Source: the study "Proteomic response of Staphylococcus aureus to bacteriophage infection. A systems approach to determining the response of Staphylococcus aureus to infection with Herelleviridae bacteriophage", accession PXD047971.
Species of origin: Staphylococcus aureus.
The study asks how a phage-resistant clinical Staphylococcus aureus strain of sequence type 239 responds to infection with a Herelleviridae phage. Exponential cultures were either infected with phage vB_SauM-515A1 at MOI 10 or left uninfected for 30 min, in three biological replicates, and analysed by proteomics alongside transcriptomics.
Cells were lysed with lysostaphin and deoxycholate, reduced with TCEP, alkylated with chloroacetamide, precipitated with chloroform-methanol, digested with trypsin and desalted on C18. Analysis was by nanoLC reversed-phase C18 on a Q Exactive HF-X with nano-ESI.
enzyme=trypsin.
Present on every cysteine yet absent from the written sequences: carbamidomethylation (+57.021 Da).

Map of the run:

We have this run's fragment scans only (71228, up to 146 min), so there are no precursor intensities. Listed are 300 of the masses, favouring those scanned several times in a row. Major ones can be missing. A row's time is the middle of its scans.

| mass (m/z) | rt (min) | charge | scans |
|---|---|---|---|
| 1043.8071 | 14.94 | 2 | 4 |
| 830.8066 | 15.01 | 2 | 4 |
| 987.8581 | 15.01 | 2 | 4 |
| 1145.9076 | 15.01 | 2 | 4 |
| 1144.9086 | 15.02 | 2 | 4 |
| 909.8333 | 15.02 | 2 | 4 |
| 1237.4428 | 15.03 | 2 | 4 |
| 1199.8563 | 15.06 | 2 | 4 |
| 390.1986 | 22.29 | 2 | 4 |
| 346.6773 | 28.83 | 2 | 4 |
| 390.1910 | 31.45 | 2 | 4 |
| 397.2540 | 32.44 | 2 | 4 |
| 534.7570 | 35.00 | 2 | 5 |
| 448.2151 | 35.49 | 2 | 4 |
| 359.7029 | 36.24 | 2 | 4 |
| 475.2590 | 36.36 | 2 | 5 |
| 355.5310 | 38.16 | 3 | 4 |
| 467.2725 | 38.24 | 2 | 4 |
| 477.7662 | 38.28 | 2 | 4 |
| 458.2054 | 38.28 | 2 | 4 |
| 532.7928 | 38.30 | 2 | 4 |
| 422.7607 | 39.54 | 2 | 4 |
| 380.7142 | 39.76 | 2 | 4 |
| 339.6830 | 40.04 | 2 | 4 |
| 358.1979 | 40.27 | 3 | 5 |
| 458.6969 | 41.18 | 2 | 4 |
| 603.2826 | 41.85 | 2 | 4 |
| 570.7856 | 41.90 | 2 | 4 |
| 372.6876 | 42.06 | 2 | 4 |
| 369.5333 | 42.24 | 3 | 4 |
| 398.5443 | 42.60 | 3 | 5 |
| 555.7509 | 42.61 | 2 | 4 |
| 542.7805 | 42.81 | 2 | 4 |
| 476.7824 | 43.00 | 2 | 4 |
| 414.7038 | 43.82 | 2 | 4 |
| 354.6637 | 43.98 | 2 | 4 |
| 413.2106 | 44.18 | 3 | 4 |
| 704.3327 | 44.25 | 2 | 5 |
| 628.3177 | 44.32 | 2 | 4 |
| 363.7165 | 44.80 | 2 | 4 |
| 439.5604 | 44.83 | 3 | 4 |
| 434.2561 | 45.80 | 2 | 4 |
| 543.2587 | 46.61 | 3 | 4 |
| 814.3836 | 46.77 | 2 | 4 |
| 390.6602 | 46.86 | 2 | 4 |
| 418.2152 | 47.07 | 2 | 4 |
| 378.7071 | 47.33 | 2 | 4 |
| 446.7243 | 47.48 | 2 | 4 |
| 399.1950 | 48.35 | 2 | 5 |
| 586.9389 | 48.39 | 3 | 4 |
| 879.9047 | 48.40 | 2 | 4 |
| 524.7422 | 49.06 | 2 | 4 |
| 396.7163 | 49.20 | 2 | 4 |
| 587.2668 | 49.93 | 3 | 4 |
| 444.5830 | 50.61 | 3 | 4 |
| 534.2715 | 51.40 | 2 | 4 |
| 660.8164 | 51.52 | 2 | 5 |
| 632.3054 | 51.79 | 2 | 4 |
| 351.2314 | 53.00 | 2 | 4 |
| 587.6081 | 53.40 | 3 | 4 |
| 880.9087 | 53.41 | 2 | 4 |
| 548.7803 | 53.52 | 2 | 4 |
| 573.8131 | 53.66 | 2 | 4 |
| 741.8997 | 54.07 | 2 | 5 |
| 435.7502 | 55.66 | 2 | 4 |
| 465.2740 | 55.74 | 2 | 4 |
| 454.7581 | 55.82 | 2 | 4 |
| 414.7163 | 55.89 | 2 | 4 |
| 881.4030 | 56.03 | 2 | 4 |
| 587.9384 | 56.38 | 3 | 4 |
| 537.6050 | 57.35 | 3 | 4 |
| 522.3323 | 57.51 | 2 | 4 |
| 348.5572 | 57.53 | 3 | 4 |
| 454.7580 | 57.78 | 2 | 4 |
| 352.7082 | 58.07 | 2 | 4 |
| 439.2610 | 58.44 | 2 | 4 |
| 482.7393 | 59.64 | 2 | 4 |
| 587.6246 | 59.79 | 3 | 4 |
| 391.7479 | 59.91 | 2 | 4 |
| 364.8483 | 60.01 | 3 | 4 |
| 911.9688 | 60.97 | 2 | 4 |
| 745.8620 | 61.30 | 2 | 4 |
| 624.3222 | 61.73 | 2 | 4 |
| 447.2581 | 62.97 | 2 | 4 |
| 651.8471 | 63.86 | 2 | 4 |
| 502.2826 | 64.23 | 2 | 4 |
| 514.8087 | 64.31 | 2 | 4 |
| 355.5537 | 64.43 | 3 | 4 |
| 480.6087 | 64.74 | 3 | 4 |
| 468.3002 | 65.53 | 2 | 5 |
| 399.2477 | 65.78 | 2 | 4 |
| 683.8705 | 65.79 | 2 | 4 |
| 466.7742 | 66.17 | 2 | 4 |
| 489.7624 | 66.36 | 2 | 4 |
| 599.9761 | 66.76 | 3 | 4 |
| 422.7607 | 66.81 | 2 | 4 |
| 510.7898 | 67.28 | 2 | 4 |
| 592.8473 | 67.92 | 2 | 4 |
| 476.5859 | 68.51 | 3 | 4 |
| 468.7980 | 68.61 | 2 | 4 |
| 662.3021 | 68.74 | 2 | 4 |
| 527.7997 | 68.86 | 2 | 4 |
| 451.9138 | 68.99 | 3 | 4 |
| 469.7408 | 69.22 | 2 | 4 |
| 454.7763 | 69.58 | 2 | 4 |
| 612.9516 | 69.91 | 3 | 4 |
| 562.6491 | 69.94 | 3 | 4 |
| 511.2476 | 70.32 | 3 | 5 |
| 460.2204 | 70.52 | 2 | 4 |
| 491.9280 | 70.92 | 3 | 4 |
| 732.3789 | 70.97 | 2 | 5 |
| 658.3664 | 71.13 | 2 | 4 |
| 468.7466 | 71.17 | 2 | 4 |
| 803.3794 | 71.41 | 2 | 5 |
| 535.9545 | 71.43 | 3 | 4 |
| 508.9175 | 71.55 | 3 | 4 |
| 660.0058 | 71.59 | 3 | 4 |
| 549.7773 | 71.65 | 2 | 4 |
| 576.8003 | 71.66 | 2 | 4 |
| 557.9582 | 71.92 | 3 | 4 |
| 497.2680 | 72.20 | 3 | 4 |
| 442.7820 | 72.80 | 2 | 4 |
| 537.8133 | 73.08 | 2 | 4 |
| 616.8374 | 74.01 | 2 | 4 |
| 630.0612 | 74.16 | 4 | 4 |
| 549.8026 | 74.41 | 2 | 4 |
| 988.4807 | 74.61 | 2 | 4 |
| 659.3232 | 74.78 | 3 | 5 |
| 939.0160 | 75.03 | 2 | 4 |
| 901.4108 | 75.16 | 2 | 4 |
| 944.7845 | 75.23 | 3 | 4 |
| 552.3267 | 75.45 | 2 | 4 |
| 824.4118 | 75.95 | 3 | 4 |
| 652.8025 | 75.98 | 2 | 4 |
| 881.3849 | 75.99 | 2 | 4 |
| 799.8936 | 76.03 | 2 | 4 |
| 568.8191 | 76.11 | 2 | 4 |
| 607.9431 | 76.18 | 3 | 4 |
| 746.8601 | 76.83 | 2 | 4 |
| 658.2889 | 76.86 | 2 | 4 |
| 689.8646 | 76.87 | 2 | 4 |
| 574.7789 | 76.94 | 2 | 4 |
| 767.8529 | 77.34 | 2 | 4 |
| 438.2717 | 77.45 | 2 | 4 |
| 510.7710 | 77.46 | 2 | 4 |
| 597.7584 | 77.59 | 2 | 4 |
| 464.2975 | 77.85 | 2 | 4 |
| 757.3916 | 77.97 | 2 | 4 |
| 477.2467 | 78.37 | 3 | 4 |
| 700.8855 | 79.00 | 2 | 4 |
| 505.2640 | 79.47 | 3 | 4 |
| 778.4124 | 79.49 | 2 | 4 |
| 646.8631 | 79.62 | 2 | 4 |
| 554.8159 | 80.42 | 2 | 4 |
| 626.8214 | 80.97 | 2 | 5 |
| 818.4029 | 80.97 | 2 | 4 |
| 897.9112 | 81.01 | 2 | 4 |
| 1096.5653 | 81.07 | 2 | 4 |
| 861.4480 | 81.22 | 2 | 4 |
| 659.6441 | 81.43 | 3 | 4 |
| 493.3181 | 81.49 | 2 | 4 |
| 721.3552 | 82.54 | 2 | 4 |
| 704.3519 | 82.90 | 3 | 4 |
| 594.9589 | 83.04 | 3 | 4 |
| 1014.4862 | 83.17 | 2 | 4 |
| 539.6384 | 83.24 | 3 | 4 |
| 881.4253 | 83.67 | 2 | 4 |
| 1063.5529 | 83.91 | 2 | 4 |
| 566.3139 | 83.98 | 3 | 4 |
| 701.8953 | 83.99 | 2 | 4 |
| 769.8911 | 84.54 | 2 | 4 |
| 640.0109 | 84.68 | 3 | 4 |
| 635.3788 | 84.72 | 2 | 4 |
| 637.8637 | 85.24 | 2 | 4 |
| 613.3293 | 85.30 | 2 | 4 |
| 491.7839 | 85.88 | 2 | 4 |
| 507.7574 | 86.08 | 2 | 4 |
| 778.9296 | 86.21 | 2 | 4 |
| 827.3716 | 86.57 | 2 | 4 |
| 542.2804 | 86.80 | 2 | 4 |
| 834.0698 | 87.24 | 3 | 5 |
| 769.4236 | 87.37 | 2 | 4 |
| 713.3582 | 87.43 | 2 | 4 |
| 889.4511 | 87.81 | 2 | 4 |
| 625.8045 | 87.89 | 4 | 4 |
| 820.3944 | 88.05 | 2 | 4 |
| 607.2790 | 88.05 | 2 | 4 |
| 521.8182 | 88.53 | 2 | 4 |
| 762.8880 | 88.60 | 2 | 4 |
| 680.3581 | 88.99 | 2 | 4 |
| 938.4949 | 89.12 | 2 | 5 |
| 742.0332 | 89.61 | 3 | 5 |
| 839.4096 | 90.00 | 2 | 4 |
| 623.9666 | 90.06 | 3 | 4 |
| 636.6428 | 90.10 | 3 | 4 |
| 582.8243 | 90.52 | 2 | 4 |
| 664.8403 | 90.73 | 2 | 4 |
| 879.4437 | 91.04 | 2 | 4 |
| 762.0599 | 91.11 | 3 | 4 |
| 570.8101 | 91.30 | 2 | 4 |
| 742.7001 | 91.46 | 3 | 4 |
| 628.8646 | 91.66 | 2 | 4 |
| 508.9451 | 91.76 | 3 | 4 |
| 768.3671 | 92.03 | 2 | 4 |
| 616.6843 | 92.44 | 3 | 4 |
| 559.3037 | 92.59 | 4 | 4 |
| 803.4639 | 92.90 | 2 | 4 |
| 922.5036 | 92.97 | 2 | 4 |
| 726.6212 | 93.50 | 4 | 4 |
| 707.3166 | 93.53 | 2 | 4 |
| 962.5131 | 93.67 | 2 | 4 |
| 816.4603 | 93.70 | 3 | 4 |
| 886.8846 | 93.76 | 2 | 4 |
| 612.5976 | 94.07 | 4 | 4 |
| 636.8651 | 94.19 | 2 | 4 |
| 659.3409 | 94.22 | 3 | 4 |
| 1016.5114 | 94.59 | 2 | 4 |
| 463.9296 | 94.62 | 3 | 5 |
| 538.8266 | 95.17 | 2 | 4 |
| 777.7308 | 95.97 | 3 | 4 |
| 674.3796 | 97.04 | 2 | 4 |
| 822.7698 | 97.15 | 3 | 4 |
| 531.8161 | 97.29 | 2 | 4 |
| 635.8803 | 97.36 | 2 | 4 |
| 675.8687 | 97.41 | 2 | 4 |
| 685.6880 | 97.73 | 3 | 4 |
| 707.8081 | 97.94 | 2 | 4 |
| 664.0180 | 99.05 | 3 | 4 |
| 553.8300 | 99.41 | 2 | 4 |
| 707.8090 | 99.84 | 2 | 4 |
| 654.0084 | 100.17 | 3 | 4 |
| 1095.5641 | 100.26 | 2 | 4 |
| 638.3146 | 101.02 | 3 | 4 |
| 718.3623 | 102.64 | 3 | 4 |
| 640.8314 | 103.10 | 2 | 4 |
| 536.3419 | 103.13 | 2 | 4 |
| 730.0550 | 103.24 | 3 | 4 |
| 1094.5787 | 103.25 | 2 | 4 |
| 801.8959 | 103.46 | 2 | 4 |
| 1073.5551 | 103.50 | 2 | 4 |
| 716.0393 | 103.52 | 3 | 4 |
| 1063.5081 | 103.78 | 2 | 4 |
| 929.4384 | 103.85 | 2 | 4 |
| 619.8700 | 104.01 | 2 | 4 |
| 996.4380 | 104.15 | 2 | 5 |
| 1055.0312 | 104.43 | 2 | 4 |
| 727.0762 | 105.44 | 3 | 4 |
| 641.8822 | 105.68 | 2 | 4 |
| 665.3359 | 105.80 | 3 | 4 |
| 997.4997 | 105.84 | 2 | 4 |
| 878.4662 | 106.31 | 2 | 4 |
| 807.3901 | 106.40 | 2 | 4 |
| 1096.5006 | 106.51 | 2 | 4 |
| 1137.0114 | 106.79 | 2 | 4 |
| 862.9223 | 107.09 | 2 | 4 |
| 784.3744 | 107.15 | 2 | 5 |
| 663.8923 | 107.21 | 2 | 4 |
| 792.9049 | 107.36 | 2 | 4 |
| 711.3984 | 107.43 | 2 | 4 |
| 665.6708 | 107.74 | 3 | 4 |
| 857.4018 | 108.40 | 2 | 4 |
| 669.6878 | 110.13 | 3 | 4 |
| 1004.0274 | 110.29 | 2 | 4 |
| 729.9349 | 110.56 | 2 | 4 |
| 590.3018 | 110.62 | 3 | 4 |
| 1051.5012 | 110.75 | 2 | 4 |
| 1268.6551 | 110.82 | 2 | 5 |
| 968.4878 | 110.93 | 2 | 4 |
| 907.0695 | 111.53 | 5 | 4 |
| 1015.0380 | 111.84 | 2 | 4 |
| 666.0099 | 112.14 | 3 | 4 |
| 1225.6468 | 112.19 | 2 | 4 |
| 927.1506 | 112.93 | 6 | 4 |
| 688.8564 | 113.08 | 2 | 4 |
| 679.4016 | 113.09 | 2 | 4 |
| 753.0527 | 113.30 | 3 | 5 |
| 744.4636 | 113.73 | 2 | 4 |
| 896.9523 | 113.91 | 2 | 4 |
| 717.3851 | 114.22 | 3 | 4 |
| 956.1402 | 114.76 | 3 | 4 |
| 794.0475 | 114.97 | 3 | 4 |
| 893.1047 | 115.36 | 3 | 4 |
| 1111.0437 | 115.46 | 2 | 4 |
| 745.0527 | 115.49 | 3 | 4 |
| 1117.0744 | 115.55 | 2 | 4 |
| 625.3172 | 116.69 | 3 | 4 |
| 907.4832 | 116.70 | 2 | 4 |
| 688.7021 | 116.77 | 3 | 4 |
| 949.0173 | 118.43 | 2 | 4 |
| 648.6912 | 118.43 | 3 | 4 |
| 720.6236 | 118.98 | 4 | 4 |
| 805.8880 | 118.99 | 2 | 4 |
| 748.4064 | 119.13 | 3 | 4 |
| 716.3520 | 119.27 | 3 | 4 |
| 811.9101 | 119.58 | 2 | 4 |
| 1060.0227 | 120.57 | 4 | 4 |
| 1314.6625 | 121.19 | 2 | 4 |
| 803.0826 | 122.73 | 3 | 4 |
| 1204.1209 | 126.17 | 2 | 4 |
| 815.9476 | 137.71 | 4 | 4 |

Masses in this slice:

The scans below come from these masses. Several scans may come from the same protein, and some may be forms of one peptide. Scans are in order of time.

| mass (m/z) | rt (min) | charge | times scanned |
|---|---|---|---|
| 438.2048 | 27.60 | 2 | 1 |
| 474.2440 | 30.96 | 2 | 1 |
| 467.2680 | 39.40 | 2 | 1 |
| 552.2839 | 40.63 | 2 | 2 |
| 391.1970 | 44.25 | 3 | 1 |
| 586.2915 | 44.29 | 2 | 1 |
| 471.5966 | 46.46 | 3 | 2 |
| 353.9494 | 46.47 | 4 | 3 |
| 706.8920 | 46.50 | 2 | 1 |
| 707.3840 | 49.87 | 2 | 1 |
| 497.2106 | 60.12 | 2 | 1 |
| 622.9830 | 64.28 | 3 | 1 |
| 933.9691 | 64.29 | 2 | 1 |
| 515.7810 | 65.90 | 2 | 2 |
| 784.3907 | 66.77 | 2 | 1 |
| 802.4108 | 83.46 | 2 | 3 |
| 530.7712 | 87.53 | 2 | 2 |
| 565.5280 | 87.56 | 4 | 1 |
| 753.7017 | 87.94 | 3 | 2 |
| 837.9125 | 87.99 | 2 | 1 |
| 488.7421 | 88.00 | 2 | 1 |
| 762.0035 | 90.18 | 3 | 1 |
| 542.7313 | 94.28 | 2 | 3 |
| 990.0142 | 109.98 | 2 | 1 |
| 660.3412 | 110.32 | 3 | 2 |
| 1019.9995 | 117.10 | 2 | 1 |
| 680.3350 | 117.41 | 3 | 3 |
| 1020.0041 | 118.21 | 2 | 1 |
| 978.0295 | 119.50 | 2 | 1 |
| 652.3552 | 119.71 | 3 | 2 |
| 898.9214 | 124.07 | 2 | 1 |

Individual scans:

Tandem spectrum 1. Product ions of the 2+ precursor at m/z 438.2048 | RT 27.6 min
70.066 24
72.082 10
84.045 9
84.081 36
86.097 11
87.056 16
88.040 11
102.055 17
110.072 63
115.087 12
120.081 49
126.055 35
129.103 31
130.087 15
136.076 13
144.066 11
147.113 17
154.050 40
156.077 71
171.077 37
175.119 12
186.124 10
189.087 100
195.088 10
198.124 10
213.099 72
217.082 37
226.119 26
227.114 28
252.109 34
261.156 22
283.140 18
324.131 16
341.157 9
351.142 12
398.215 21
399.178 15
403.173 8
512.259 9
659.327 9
Sequences that fit:
1. SEFNHNK (99%)
Marked peaks:
189.087,a2
110.072,immonium H
120.081,immonium F
217.082,b2
84.081,immonium K-NH3
129.103,y1-H2O
261.156,y2
398.215,y3
102.055,immonium E
147.113,y1
87.056,immonium N
130.087,y1-NH3
399.178,FNH internal
84.045,immonium E-H2O
659.327,y5
512.259,y4

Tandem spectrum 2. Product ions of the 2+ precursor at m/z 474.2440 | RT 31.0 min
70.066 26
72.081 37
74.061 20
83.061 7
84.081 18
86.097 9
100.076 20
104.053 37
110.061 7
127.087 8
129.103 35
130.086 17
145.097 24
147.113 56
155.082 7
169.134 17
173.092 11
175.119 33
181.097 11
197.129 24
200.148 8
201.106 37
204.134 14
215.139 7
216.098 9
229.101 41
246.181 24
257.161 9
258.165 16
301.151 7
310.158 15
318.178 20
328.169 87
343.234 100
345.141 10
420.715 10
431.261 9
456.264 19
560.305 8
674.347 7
Sequences that fit:
1. ATTNEINGK (99%)
Marked peaks:
147.113,y1
129.103,y1-H2O
145.097,a2
318.178,y3
74.061,immonium T
84.081,immonium K-NH3
130.086,y1-NH3
204.134,y2
173.092,b2
345.141,TNE internal
431.261,y4
86.097,immonium L/I
560.305,y5
155.082,b2-H2O
301.151,y3-NH3
674.347,y6

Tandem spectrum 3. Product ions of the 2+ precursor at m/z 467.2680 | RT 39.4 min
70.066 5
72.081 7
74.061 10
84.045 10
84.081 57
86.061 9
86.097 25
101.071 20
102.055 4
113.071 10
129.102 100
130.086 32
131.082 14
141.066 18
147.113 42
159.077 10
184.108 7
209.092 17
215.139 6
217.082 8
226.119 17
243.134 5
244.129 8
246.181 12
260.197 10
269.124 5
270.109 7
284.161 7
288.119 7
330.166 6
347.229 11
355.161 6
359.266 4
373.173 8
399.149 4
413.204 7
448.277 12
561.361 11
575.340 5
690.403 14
Sequences that fit:
1. DKEITSLK (99%)
Marked peaks:
129.102,y1-H2O
84.081,immonium K-NH3
147.113,y1
130.086,y1-NH3
86.097,immonium L/I
226.119,b2-H2O
690.403,y6
448.277,y4
347.229,y3
561.361,y5
84.045,immonium E-H2O
260.197,y2
74.061,immonium T
373.173,b3
244.129,b2
355.161,b3-H2O
102.055,immonium E

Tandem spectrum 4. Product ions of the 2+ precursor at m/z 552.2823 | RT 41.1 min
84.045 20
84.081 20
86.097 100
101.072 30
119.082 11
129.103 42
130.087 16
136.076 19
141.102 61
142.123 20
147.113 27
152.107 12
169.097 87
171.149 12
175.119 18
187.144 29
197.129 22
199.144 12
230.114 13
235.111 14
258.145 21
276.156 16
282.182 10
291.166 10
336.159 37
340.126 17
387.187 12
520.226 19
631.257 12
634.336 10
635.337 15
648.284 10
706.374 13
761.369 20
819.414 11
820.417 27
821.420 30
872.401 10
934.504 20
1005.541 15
Sequences that fit:
1. LTQLQDEEK (99%)
Marked peaks:
86.097,immonium L/I
129.103,y1-H2O
101.072,immonium Q
187.144,a2
147.113,y1
197.129,b2-H2O
258.145,y2-H2O
84.045,immonium E-H2O
761.369,y6
84.081,immonium K-NH3
520.226,y4
276.156,y2
130.087,y1-NH3
631.257,y5-NH3
387.187,y3-H2O
648.284,y5
872.401,y7-NH3

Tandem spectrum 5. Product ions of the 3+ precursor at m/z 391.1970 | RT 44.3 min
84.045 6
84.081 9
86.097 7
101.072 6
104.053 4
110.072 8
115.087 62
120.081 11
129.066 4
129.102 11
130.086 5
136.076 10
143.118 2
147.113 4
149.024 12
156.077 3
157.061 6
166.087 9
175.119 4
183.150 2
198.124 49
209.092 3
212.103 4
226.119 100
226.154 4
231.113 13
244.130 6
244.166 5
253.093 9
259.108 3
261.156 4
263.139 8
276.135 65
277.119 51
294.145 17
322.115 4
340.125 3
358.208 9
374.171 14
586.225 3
Sequences that fit:
1. DHSYTPLPNK (90%)
Marked peaks:
129.102,y1-H2O
136.076,immonium Y
84.081,immonium K-NH3
358.208,y3
253.093,b2
110.072,immonium H
86.097,immonium L/I
244.130,y2-NH3
130.086,y1-NH3
147.113,y1
261.156,y2
322.115,b3-H2O
340.125,b3
586.225,b5-H2O

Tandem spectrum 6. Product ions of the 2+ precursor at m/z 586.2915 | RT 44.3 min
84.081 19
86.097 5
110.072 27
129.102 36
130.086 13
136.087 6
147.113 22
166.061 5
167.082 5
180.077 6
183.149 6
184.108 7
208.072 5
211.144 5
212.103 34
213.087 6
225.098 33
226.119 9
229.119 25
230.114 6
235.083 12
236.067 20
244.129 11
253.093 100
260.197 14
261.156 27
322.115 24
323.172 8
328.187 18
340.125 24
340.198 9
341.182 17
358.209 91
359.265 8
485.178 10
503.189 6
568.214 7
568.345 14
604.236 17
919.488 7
Same neutral mass as scan 5, in a different charge state and at about the same time. Recurring here: that scan's b2, b3, y1, y2 and y3.
Sequences that fit:
1. DHSYTPLPNK (99%)
Marked peaks:
253.093,b2
358.209,y3
129.102,y1-H2O
212.103,PN internal
225.098,a2
261.156,y2
110.072,immonium H
340.125,b3
322.115,b3-H2O
147.113,y1
84.081,immonium K-NH3
341.182,y3-NH3
604.236,b5
568.345,y5
130.086,y1-NH3
235.083,b2-H2O
244.129,y2-NH3
485.178,b4-H2O
340.198,y3-H2O
184.108,PN-CO internal
919.488,y8
503.189,b4
183.149,PL-CO internal
86.097,immonium L/I
211.144,PL internal

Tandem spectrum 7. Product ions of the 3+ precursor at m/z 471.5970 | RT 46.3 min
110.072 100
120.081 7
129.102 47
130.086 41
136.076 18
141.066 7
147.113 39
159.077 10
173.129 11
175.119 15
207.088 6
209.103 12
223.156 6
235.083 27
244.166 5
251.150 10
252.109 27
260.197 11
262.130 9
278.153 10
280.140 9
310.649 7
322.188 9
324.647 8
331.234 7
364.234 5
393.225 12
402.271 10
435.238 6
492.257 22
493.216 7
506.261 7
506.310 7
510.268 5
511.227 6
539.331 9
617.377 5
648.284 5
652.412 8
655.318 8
Sequences that fit:
1. NHSATHLLHAALK (99%)
Marked peaks:
110.072,immonium H
129.102,y1-H2O
130.086,y1-NH3
147.113,y1
235.083,b2-NH3
252.109,b2
209.103,HA internal
393.225,LHAA internal
260.197,y2
251.150,HL internal
159.077,SA internal
402.271,y4
322.188,LHA internal
539.331,y5
280.140,HAA internal
324.647,b6++
652.412,y6
141.066,SA-H2O internal
506.261,b9++
331.234,y3
493.216,b5-H2O
223.156,HL-CO internal
511.227,b5
364.234,HLL internal
648.284,b6

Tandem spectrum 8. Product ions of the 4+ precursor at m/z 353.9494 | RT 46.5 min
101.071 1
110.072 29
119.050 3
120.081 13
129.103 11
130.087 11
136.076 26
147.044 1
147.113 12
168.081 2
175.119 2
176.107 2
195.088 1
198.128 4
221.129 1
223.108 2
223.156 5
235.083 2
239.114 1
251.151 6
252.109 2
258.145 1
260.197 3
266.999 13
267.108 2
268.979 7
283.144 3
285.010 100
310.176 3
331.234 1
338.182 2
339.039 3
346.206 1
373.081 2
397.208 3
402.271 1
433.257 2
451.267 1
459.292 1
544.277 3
The same neutral mass as scan 7, at another charge and at about the same time. Recurring here: scan 7's b2, y1, y2, y3 and y4.
Sequences that fit:
1. NHSATHLLHAALK (90%)
Marked peaks:
110.072,immonium H
147.113,y1
130.087,y1-NH3
129.103,y1-H2O
260.197,y2
235.083,b2-NH3
252.109,b2
402.271,y4
331.234,y3

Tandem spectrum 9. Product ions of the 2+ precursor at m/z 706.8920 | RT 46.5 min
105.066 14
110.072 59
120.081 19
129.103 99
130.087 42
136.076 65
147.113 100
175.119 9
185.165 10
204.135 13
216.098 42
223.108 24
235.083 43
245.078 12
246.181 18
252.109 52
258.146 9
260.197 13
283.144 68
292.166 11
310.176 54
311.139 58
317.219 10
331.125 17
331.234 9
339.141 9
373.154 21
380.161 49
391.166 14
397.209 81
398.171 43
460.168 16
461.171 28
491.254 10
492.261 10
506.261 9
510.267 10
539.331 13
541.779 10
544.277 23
The same neutral mass as scan 7, in a different charge state and at about the same time. Shared peaks include scan 7's b2, b9++, y1, y2, y3 and y5.
Sequences that fit:
1. NHSATHLLHAALK (99%)
Marked peaks:
147.113,y1
129.103,y1-H2O
110.072,immonium H
252.109,b2
235.083,b2-NH3
130.087,y1-NH3
260.197,y2
539.331,y5
541.779,b10++
506.261,b9++
331.234,y3
339.141,b3

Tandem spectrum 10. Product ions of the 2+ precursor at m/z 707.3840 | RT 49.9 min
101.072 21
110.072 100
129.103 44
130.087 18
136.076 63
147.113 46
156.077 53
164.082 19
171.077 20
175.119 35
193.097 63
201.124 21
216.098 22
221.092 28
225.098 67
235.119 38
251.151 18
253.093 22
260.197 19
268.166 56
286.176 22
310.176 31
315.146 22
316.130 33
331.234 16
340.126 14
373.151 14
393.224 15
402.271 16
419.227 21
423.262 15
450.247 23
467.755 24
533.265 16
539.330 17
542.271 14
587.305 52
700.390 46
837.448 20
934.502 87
Compared with scan 9, the neutral mass is about 0.98 Da heavier. Recurring here: that scan's y1, y2, y3 and y5. Moved by the same mass, divided by the ion's charge: scan 9's b2 to 253.093, b3 to 340.126, b10++ to 542.271.
Sequences that fit:
1. N[Deamidated]HSATHLLHAALK (90%)
Marked peaks:
110.072,immonium H
225.098,a2
147.113,y1
129.103,y1-H2O
316.130,b6-H2O++
253.093,b2
260.197,y2
130.087,y1-NH3
539.330,y5
331.234,y3
533.265,b10-H2O++
402.271,y4
393.224,LHAA internal
542.271,b10++
340.126,b3

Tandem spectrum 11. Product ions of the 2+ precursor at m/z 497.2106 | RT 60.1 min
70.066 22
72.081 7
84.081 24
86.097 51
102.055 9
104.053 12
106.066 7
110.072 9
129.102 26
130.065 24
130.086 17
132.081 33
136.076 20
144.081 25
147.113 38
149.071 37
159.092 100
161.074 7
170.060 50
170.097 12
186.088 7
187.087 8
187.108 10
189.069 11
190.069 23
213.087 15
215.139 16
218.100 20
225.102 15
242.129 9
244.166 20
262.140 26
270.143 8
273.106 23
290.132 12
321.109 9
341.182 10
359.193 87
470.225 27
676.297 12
Sequences that fit:
1. WMGMEPDK (99%)
Marked peaks:
159.092,immonium W
359.193,y3
147.113,y1
470.225,y4-H2O
129.102,y1-H2O
262.140,y2
84.081,immonium K-NH3
70.066,immonium P
130.086,y1-NH3
213.087,PD internal
676.297,y6
104.053,immonium M
290.132,a2
189.069,MG internal
341.182,y3-H2O
102.055,immonium E
161.074,MG-CO internal

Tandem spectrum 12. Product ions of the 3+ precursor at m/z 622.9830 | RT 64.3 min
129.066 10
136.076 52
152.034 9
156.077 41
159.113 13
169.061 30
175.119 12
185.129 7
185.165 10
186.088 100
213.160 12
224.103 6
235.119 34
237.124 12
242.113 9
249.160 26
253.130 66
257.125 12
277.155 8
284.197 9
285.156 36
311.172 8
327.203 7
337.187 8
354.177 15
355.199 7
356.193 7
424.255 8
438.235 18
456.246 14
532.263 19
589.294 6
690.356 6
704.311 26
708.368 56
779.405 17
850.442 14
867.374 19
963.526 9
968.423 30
Sequences that fit:
1. SVLGDHVNQAGSLVEADR (60%)
2. anything else (40%)
Marked peaks:
708.368,b7
159.113,a2
175.119,y1
690.356,b7-H2O
589.294,y5
Further peaks fit a co-eluting peptide: LYTYGDNWGR (2+, m/z 622.79): b2 277.155, y4 532.263, y6 704.311, y7 867.374, y8 968.423

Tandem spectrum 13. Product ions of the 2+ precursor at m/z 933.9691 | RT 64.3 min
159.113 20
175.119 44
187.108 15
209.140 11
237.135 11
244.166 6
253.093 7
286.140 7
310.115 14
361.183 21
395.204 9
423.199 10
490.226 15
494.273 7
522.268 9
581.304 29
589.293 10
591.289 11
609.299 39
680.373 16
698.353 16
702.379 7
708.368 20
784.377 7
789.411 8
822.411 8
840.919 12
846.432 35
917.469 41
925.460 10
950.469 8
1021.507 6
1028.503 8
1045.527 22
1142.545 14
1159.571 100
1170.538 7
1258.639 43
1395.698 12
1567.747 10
Sequences that fit:
1. SVLGDHVNQAGSLVEADR (99%)
Marked peaks:
1159.571,y11
175.119,y1
1258.639,y12
917.469,y9
609.299,b6
846.432,y8
581.304,a6
1045.527,y10
361.183,y3
159.113,a2
708.368,b7
698.353,y13++
680.373,a7
187.108,b2
490.226,y4
310.115,GDH internal
1142.545,y11-NH3
840.919,y16++
1395.698,y13
237.135,HV internal
209.140,HV-CO internal
591.289,b6-H2O
925.460,prec-NH3++
589.293,y5
423.199,LGDH internal
1567.747,y15
1028.503,y10-NH3
789.411,y7
950.469,b9
822.411,b8
253.093,DH internal
286.140,LGD internal
702.379,y6
784.377,y15++
1021.507,b10

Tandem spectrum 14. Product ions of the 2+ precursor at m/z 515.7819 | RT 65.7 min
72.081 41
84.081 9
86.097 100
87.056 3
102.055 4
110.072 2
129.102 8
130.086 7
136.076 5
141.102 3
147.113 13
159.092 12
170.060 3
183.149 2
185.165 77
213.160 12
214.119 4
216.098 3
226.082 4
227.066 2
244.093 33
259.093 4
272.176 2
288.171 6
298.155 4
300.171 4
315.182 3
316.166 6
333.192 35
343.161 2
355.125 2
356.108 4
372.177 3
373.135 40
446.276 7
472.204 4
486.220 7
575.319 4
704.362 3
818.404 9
Sequences that fit:
1. LVNEEIWK (99%)
Marked peaks:
86.097,immonium L/I
185.165,a2
72.081,immonium V
373.135,NEE internal
333.192,y2
244.093,NE internal
147.113,y1
159.092,immonium W
213.160,b2
818.404,y6
84.081,immonium K-NH3
129.102,y1-H2O
446.276,y3
486.220,NEEI internal
130.086,y1-NH3
316.166,y2-NH3
575.319,y4
472.204,VNEE internal
102.055,immonium E
259.093,EE internal
214.119,VN internal
300.171,IW internal
226.082,NE-H2O internal
216.098,NE-CO internal
372.177,EEI internal
315.182,y2-H2O
87.056,immonium N
704.362,y5
355.125,NEE-H2O internal
272.176,IW-CO internal
343.161,VNE internal

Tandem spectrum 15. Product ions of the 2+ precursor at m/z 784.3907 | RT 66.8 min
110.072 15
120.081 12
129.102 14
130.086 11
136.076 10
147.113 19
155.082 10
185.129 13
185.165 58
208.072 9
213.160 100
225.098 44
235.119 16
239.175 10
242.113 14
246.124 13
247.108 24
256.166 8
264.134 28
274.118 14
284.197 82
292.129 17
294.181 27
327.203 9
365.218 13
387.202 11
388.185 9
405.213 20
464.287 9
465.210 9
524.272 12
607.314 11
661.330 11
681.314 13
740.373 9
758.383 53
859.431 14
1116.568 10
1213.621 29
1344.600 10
Sequences that fit:
1. QYLVNNEQDVAFK (99%)
Marked peaks:
264.134,a2
294.181,y2
405.213,b3
147.113,y1
292.129,b2
129.102,y1-H2O
274.118,b2-H2O
365.218,y3
120.081,immonium F
387.202,b3-H2O
130.086,y1-NH3
136.076,immonium Y
464.287,y4
388.185,b3-NH3
327.203,LVN internal

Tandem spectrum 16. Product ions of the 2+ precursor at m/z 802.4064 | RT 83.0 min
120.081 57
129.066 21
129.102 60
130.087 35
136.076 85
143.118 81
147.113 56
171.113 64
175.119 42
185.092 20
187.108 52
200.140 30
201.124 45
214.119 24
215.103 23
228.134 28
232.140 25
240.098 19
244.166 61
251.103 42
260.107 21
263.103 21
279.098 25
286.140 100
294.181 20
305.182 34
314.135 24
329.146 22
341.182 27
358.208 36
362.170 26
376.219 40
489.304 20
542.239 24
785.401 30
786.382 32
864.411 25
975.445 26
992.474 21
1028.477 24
Sequences that fit:
1. GIDVNIQEMDIASAK (99%)
Marked peaks:
286.140,b3
143.118,a2
171.113,b2
129.102,y1-H2O
147.113,y1
201.124,y2-NH3
376.219,y4
358.208,y4-H2O
130.087,y1-NH3
305.182,y3
200.140,y2-H2O
975.445,y9-NH3
864.411,y8
329.146,DVN internal
992.474,y9
489.304,y5

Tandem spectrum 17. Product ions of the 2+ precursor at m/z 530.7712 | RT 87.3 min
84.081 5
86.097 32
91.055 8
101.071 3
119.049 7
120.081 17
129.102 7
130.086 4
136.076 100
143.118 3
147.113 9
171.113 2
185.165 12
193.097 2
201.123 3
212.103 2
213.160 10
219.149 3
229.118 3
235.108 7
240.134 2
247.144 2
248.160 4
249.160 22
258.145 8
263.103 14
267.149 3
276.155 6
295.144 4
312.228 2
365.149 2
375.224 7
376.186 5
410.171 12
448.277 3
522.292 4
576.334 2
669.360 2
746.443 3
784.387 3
Sequences that fit:
1. YLDFFVEK (99%)
Marked peaks:
136.076,immonium Y
86.097,immonium L/I
249.160,a2
120.081,immonium F
263.103,DF internal
410.171,DFF internal
147.113,y1
258.145,y2-H2O
235.108,DF-CO internal
129.102,y1-H2O
375.224,y3
276.155,y2
84.081,immonium K-NH3
376.186,LDF internal
130.086,y1-NH3
295.144,FF internal
522.292,y4
219.149,FV-CO internal
229.118,LD internal
784.387,y6
267.149,FF-CO internal
201.123,LD-CO internal
669.360,y5
247.144,FV internal
Further peaks fit a co-eluting peptide: VLVLGAGYAGLQTVTK (3+, m/z 530.65): b2 213.160, y2 248.160, b3 312.228, y4 448.277, y5 576.334, y7 746.443

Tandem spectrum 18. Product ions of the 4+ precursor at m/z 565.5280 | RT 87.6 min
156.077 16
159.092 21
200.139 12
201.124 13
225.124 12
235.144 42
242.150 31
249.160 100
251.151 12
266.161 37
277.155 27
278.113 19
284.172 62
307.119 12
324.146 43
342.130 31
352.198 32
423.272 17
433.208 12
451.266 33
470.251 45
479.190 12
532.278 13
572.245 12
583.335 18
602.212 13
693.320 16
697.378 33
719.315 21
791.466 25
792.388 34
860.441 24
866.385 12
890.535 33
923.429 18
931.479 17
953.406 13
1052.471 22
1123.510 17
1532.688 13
Sequences that fit:
1. LYVTIHPEDMEAYNIWHK (90%)
Marked peaks:
249.160,a2
284.172,y2
470.251,y3
266.161,y2-H2O
697.378,y5
451.266,VTIH internal
352.198,TIH internal
342.130,PED internal
277.155,b2
860.441,y6
159.092,immonium W
583.335,y4
931.479,y7
1532.688,y12
602.212,PEDME internal
479.190,HPED internal

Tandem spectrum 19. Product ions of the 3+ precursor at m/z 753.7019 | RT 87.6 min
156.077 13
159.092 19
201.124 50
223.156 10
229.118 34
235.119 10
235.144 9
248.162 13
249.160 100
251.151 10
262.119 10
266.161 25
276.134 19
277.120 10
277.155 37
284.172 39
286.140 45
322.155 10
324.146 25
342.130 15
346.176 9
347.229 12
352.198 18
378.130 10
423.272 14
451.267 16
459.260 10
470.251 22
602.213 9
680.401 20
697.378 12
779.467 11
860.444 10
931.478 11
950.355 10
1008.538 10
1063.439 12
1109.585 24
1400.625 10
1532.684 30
Same neutral mass as scan 18, in a different charge state and at about the same time. Shared peaks include that scan's b2, y2, y3, y5, y6, y7 and y12.
Sequences that fit:
1. LYVTIHPEDMEAYNIWHK (90%)
Marked peaks:
249.160,a2
284.172,y2
277.155,b2
1532.684,y12
266.161,y2-H2O
470.251,y3
159.092,immonium W
352.198,TIH internal
451.267,VTIH internal
342.130,PED internal
697.378,y5
931.478,y7
459.260,b4-H2O
860.444,y6
602.213,PEDME internal
Further peaks fit a co-eluting peptide: DLGITNDVGYIVTK (2+, m/z 754.40): b2 229.118, y2 248.162, b3 286.140, y3 347.229, y6 680.401, y7 779.467, y9 1008.538, y10 1109.585

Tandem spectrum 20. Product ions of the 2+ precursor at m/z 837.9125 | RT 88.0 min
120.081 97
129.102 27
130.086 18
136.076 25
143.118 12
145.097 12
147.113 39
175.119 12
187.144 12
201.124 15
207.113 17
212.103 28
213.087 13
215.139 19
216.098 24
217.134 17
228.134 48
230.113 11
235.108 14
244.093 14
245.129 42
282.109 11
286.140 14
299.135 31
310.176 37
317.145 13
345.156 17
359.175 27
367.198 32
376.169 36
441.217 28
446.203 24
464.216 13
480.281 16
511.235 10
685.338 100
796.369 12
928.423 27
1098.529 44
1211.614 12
Sequences that fit:
1. FSQTLGINEPFMYK (99%)
Marked peaks:
685.338,y5
120.081,immonium F
228.134,IN internal
1098.529,y9
245.129,PF internal
147.113,y1
310.176,y2
376.169,PFM internal
299.135,SQT-H2O internal
212.103,QT-H2O internal
441.217,y3
928.423,y7
129.102,y1-H2O
136.076,immonium Y
216.098,SQ internal
446.203,b4-H2O
215.139,TL internal
130.086,y1-NH3
345.156,b3-H2O
207.113,a2
217.134,PF-CO internal
235.108,b2
244.093,NE internal
464.216,b4
317.145,SQT internal
187.144,TL-CO internal
1211.614,y10
796.369,y6-H2O
230.113,QT internal

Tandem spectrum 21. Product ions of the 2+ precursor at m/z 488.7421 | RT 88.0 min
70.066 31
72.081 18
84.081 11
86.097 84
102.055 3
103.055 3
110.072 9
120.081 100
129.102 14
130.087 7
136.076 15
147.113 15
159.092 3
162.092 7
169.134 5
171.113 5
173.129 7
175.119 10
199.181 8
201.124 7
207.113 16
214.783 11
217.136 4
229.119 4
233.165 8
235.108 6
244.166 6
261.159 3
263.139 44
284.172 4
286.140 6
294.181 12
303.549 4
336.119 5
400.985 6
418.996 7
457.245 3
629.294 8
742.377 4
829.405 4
Sequences that fit:
1. FSIGDYFK (90%)
Marked peaks:
120.081,immonium F
86.097,immonium L/I
207.113,a2
147.113,y1
136.076,immonium Y
129.102,y1-H2O
294.181,y2
84.081,immonium K-NH3
629.294,y5
173.129,SI-CO internal
130.087,y1-NH3
201.124,SI internal
286.140,IGD internal
235.108,b2
171.113,IG internal
336.119,GDY internal
742.377,y6
829.405,y7
457.245,y3

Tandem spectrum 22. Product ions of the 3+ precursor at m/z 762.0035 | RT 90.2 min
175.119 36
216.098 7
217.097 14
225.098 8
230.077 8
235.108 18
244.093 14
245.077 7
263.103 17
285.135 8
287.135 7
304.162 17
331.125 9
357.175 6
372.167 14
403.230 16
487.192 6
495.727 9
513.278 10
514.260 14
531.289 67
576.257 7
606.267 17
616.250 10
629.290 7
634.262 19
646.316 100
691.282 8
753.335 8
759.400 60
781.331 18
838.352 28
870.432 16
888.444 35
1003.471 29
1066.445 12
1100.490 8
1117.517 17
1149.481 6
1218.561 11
Sequences that fit:
1. FDFSHFGPMTNDEIDQVER (99%)
Marked peaks:
646.316,y5
531.289,y4
759.400,y6
175.119,y1
888.444,y7
1003.471,y8
838.352,b7
634.262,b5
781.331,b6
235.108,a2
606.267,a5
1117.517,y9
263.103,b2
304.162,y2
403.230,y3
870.432,y7-H2O
244.093,DQ internal
372.167,FSH internal
514.260,y4-NH3
1066.445,b9
1218.561,y10
513.278,y4-H2O
616.250,b5-H2O
331.125,TND internal
230.077,ND internal
285.135,HF internal
225.098,SH internal
753.335,a6
1100.490,y9-NH3
245.077,DE internal
629.290,y5-NH3
287.135,y2-NH3
216.098,TN internal
357.175,IDQ internal
487.192,DFSH internal
1149.481,b10-H2O

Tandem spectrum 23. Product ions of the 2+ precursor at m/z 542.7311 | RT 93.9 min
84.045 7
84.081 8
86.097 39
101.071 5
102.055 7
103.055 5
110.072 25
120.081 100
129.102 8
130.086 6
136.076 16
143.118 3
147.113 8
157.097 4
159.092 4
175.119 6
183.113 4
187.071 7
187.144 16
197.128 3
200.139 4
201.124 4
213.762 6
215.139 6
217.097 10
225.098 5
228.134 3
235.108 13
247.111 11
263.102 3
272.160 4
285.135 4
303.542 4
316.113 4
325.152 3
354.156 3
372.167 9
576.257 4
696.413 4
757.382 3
Sequences that fit: unassigned

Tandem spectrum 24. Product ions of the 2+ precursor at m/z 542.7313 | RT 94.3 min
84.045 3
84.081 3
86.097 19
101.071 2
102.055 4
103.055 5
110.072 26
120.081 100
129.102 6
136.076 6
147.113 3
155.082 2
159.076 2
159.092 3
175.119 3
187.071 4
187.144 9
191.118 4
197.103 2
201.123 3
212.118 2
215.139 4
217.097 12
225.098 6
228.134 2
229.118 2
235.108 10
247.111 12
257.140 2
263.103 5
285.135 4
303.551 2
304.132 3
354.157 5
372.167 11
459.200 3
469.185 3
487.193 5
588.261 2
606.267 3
Sequences that fit:
1. FDFSHFGPM (40%)
2. anything else (60%)
Marked peaks:
120.081,immonium F
110.072,immonium H
247.111,y2
372.167,FSH internal
235.108,a2
225.098,SH internal
263.103,b2
354.157,FSH-H2O internal
487.193,DFSH internal
285.135,HF internal
459.200,b8-H2O++
304.132,y3
155.082,GP internal
257.140,HF-CO internal
588.261,y5
197.103,SH-CO internal

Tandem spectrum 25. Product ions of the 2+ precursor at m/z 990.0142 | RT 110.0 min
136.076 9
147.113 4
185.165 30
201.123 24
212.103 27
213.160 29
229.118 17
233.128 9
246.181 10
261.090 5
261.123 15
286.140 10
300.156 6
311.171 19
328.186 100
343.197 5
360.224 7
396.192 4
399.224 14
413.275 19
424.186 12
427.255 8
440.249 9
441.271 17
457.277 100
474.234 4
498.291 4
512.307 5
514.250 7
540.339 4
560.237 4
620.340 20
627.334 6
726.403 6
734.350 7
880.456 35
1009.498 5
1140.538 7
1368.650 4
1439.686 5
Sequences that fit:
1. LVDIVADIMEPYYPNVK (99%)
Marked peaks:
328.186,b3
457.277,y4
880.456,y7
185.165,a2
213.160,b2
212.103,PN internal
201.123,DI-CO internal
620.340,y5
311.171,PNV internal
413.275,a4
441.271,b4
229.118,DI internal
261.123,PY internal
399.224,DIVA internal
424.186,PYY internal
286.140,VAD internal
246.181,y2
233.128,PY-CO internal
440.249,y4-NH3
136.076,immonium Y
427.255,VDIV internal
734.350,PYYPNV internal
1140.538,y9
360.224,y3
300.156,ADI internal
726.403,b7
343.197,y3-NH3
1439.686,y12
1009.498,y8
261.090,ME internal
540.339,b5
474.234,YPNV internal
1368.650,y11
147.113,y1

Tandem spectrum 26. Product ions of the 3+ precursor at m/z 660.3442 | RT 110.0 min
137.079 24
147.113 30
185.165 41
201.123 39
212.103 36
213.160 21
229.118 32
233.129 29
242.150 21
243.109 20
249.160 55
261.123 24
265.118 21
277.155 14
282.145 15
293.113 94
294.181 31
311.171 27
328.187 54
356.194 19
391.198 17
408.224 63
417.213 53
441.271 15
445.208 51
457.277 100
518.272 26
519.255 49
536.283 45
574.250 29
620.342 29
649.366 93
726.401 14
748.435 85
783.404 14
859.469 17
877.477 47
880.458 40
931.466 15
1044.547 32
The same neutral mass as scan 25, in a different charge state and at about the same time. The peaks in common include that scan's b2, b3, b4, b7, y1, y4, y5 and y7.
Sequences that fit:
1. LVDIVADIMEPYYPNVK (99%)
Marked peaks:
457.277,y4
328.187,b3
185.165,a2
880.458,y7
147.113,y1
620.342,y5
311.171,PNV internal
213.160,b2
441.271,b4
726.401,b7
783.404,y6

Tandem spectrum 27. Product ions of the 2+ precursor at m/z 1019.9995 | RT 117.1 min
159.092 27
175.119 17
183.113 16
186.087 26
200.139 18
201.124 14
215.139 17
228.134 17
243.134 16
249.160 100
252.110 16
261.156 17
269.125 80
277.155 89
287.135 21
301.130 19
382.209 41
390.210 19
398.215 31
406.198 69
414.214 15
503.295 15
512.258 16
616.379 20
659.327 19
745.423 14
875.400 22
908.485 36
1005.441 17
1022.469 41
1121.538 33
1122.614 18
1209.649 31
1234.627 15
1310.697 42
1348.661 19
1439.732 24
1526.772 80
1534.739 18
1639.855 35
Relative to scan 1, this peptide measures about 1163.59 Da heavier. Recurring here: that scan's y2, y3, y4 and y5.
Sequences that fit:
1. YLEVWNLVFSEFNHNK (90%)
Marked peaks:
249.160,a2
277.155,b2
406.198,b3
1022.469,y8
1121.538,y9
398.215,y3
159.092,immonium W
875.400,y7
1348.661,y11
301.130,WN internal
659.327,y5
1534.739,y12
200.139,NL-CO internal
261.156,y2
228.134,NL internal
215.139,LE-CO internal
1005.441,y8-NH3
243.134,LE internal
252.110,NH internal
512.258,y4
1234.627,y10
414.214,WNL internal
Further peaks fit a co-eluting peptide: NATLLSETSTIYELITNR (2+, m/z 1020.04): y1 175.119, b2 186.087, b3 287.135, y3 390.210, y4 503.295, y5 616.379, y6 745.423, y7 908.485, y9 1122.614, y10 1209.649, y11 1310.697, y12 1439.732, y13 1526.772, y14 1639.855

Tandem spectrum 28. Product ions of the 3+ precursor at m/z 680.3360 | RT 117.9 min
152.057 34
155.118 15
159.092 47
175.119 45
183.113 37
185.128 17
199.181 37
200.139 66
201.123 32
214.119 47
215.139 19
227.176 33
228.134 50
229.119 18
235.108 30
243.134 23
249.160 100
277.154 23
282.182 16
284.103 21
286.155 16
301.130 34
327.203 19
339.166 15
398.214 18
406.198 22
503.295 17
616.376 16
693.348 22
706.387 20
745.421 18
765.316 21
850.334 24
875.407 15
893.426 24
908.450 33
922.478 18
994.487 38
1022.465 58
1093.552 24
The same neutral mass as scan 27, in a different charge state. The peaks in common include that scan's b2, b3, y3, y7 and y8.
Sequences that fit:
1. YLEVWNLVFSEFNHNK (90%)
Marked peaks:
249.160,a2
1022.465,y8
159.092,immonium W
277.154,b2
406.198,b3
327.203,NLV internal
398.214,y3
875.407,y7

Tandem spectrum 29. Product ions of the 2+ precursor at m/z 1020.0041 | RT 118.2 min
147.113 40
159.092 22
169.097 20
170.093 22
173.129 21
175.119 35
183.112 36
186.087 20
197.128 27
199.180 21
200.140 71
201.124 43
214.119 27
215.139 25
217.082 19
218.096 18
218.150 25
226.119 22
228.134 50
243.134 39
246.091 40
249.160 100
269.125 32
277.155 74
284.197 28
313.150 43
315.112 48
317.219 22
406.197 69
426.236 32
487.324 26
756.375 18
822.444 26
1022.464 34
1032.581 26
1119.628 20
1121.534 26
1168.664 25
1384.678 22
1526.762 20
Same neutral mass as scan 28, in a different charge state and at about the same time. Shared peaks include that scan's b2, b3 and y8.
Sequences that fit:
1. YLEVWNLVFSEFNHNK (90%)
Marked peaks:
249.160,a2
277.155,b2
406.197,b3
147.113,y1
1022.464,y8
1121.534,y9
159.092,immonium W

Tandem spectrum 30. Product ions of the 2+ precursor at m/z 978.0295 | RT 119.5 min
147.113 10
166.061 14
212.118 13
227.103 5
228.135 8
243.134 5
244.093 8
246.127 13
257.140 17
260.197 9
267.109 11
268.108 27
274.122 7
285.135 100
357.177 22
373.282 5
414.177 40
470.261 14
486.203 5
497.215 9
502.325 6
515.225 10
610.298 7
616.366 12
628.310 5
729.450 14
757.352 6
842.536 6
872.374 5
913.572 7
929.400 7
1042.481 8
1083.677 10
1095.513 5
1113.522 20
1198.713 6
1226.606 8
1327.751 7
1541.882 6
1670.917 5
Sequences that fit:
1. FHETLEDGLAILNELIK (99%)
Marked peaks:
285.135,b2
414.177,b3
357.177,LNE internal
1113.522,b10
257.140,a2
470.261,ILNE internal
729.450,y6
616.366,y5
267.109,HE internal
515.225,b4
147.113,y1
1083.677,y10
260.197,y2
497.215,b4-H2O
244.093,NE internal
1042.481,b9
1226.606,b11
228.135,LN internal
610.298,b5-H2O
1327.751,y12
929.400,b8
913.572,y8
757.352,b6
1541.882,y14
502.325,y4
1198.713,y11
842.536,y7
373.282,y3
628.310,b5
1670.917,y15
243.134,LE internal
872.374,b7
1095.513,b10-H2O

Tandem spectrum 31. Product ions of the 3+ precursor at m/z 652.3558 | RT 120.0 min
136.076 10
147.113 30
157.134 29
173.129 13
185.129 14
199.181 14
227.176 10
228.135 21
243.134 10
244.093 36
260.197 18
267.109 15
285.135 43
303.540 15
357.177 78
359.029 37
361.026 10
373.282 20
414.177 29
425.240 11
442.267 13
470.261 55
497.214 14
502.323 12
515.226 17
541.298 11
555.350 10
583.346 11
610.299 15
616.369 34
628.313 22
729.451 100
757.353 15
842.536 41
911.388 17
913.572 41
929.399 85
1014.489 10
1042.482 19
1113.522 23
The same neutral mass as scan 30, at another charge and at about the same time. Shared peaks include scan 30's y1, y2, y3, y4, y5, y6, y7 and y8.
Sequences that fit:
1. FHETLEDGLAILNELIK (99%)
Marked peaks:
729.451,y6
929.399,b8
357.177,LNE internal
470.261,ILNE internal
285.135,b2
913.572,y8
842.536,y7
244.093,NE internal
616.369,y5
147.113,y1
414.177,b3
157.134,LA-CO internal
1113.522,b10
628.313,b5
228.135,LN internal
373.282,y3
1042.482,b9
260.197,y2
911.388,b8-H2O
515.226,b4
610.299,b5-H2O
267.109,HE internal
757.353,b6
199.181,IL-CO internal
497.214,b4-H2O
185.129,LA internal
502.323,y4
227.176,IL internal
243.134,LE internal
1014.489,a9

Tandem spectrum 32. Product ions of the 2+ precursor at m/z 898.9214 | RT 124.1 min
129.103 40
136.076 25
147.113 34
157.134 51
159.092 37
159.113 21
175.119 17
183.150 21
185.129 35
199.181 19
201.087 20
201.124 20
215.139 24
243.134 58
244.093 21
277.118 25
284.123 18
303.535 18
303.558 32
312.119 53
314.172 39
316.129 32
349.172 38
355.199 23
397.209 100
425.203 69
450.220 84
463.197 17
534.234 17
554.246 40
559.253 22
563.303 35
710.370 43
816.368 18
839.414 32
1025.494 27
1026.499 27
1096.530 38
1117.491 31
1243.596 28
Sequences that fit:
1. [Gln->pyro-Glu]-QEAIEFAWEFLTSDK (99%)
Marked peaks:
397.209,a4
450.220,y4
425.203,b4
243.134,IE internal
312.119,b3
157.134,AI-CO internal
710.370,y6
554.246,b5
129.103,y1-H2O
314.172,EAI internal
349.172,y3
1096.530,y9
159.092,immonium W
563.303,y5
185.129,AI internal
147.113,y1
839.414,y7
316.129,WE internal
1243.596,y10
1026.499,y8 iso1
1025.494,y8
277.118,EF internal
215.139,LT internal
201.087,EA internal
284.123,a3
534.234,EFAW internal
463.197,WEF internal

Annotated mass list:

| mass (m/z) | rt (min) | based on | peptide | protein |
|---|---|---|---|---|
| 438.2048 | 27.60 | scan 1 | SEFNHNK | alaS |
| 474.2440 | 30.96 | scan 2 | ATTNEINGK | alaS |
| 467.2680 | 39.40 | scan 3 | DKEITSLK | alaS |
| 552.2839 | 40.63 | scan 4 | LTQLQDEEK | alaS |
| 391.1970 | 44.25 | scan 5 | DHSYTPLPNK | alaS |
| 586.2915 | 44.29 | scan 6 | DHSYTPLPNK | alaS |
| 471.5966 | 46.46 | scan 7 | NHSATHLLHAALK | alaS |
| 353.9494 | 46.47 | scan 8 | NHSATHLLHAALK | alaS |
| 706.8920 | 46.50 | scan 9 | NHSATHLLHAALK | alaS |
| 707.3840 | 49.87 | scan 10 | N[Deamidated]HSATHLLHAALK | alaS |
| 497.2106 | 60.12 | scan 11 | WMGMEPDK | alaS |
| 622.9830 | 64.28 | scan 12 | SVLGDHVNQAGSLVEADR (uncertain) | alaS, if the peptide is right |
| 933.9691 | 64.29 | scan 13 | SVLGDHVNQAGSLVEADR | alaS |
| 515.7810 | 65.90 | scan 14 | LVNEEIWK | alaS |
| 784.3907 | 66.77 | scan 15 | QYLVNNEQDVAFK | alaS |
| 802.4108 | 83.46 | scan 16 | GIDVNIQEMDIASAK | alaS |
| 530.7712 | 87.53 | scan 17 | YLDFFVEK | alaS |
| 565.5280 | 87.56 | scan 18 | LYVTIHPEDMEAYNIWHK | alaS |
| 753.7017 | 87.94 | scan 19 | LYVTIHPEDMEAYNIWHK | alaS |
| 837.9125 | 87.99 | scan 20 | FSQTLGINEPFMYK | alaS |
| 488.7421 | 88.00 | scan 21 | FSIGDYFK | alaS |
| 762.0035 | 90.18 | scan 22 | FDFSHFGPMTNDEIDQVER | alaS |
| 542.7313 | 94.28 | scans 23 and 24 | FDFSHFGPM (only a guess) | alaS, if the peptide is right |
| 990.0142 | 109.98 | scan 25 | LVDIVADIMEPYYPNVK | alaS |
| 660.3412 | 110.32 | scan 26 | LVDIVADIMEPYYPNVK | alaS |
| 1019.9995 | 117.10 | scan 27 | YLEVWNLVFSEFNHNK | alaS |
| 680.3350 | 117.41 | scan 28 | YLEVWNLVFSEFNHNK | alaS |
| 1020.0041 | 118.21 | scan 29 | YLEVWNLVFSEFNHNK | alaS |
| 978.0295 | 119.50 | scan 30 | FHETLEDGLAILNELIK | alaS |
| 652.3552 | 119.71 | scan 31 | FHETLEDGLAILNELIK | alaS |
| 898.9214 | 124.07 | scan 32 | [Gln->pyro-Glu]-QEAIEFAWEFLTSDK | alaS |

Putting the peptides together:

- Scans 1, 2, 3, 4, 5, 6, 7, 8, 9, 10, 11, 13, 14, 15, 16, 17, 18, 19, 20, 21, 22, 25, 26, 27, 28, 29, 30, 31 and 32: 20 peptides of Alanine--tRNA ligase (alaS, P67010). These scans cover residues 13-20, 94-142, 198-223, 264-276, 314-344, 361-377, 381-389, 564-594, 597-638, 734-742 and 752-759 of its 876 residues. Scans 12 and 24 may belong here too.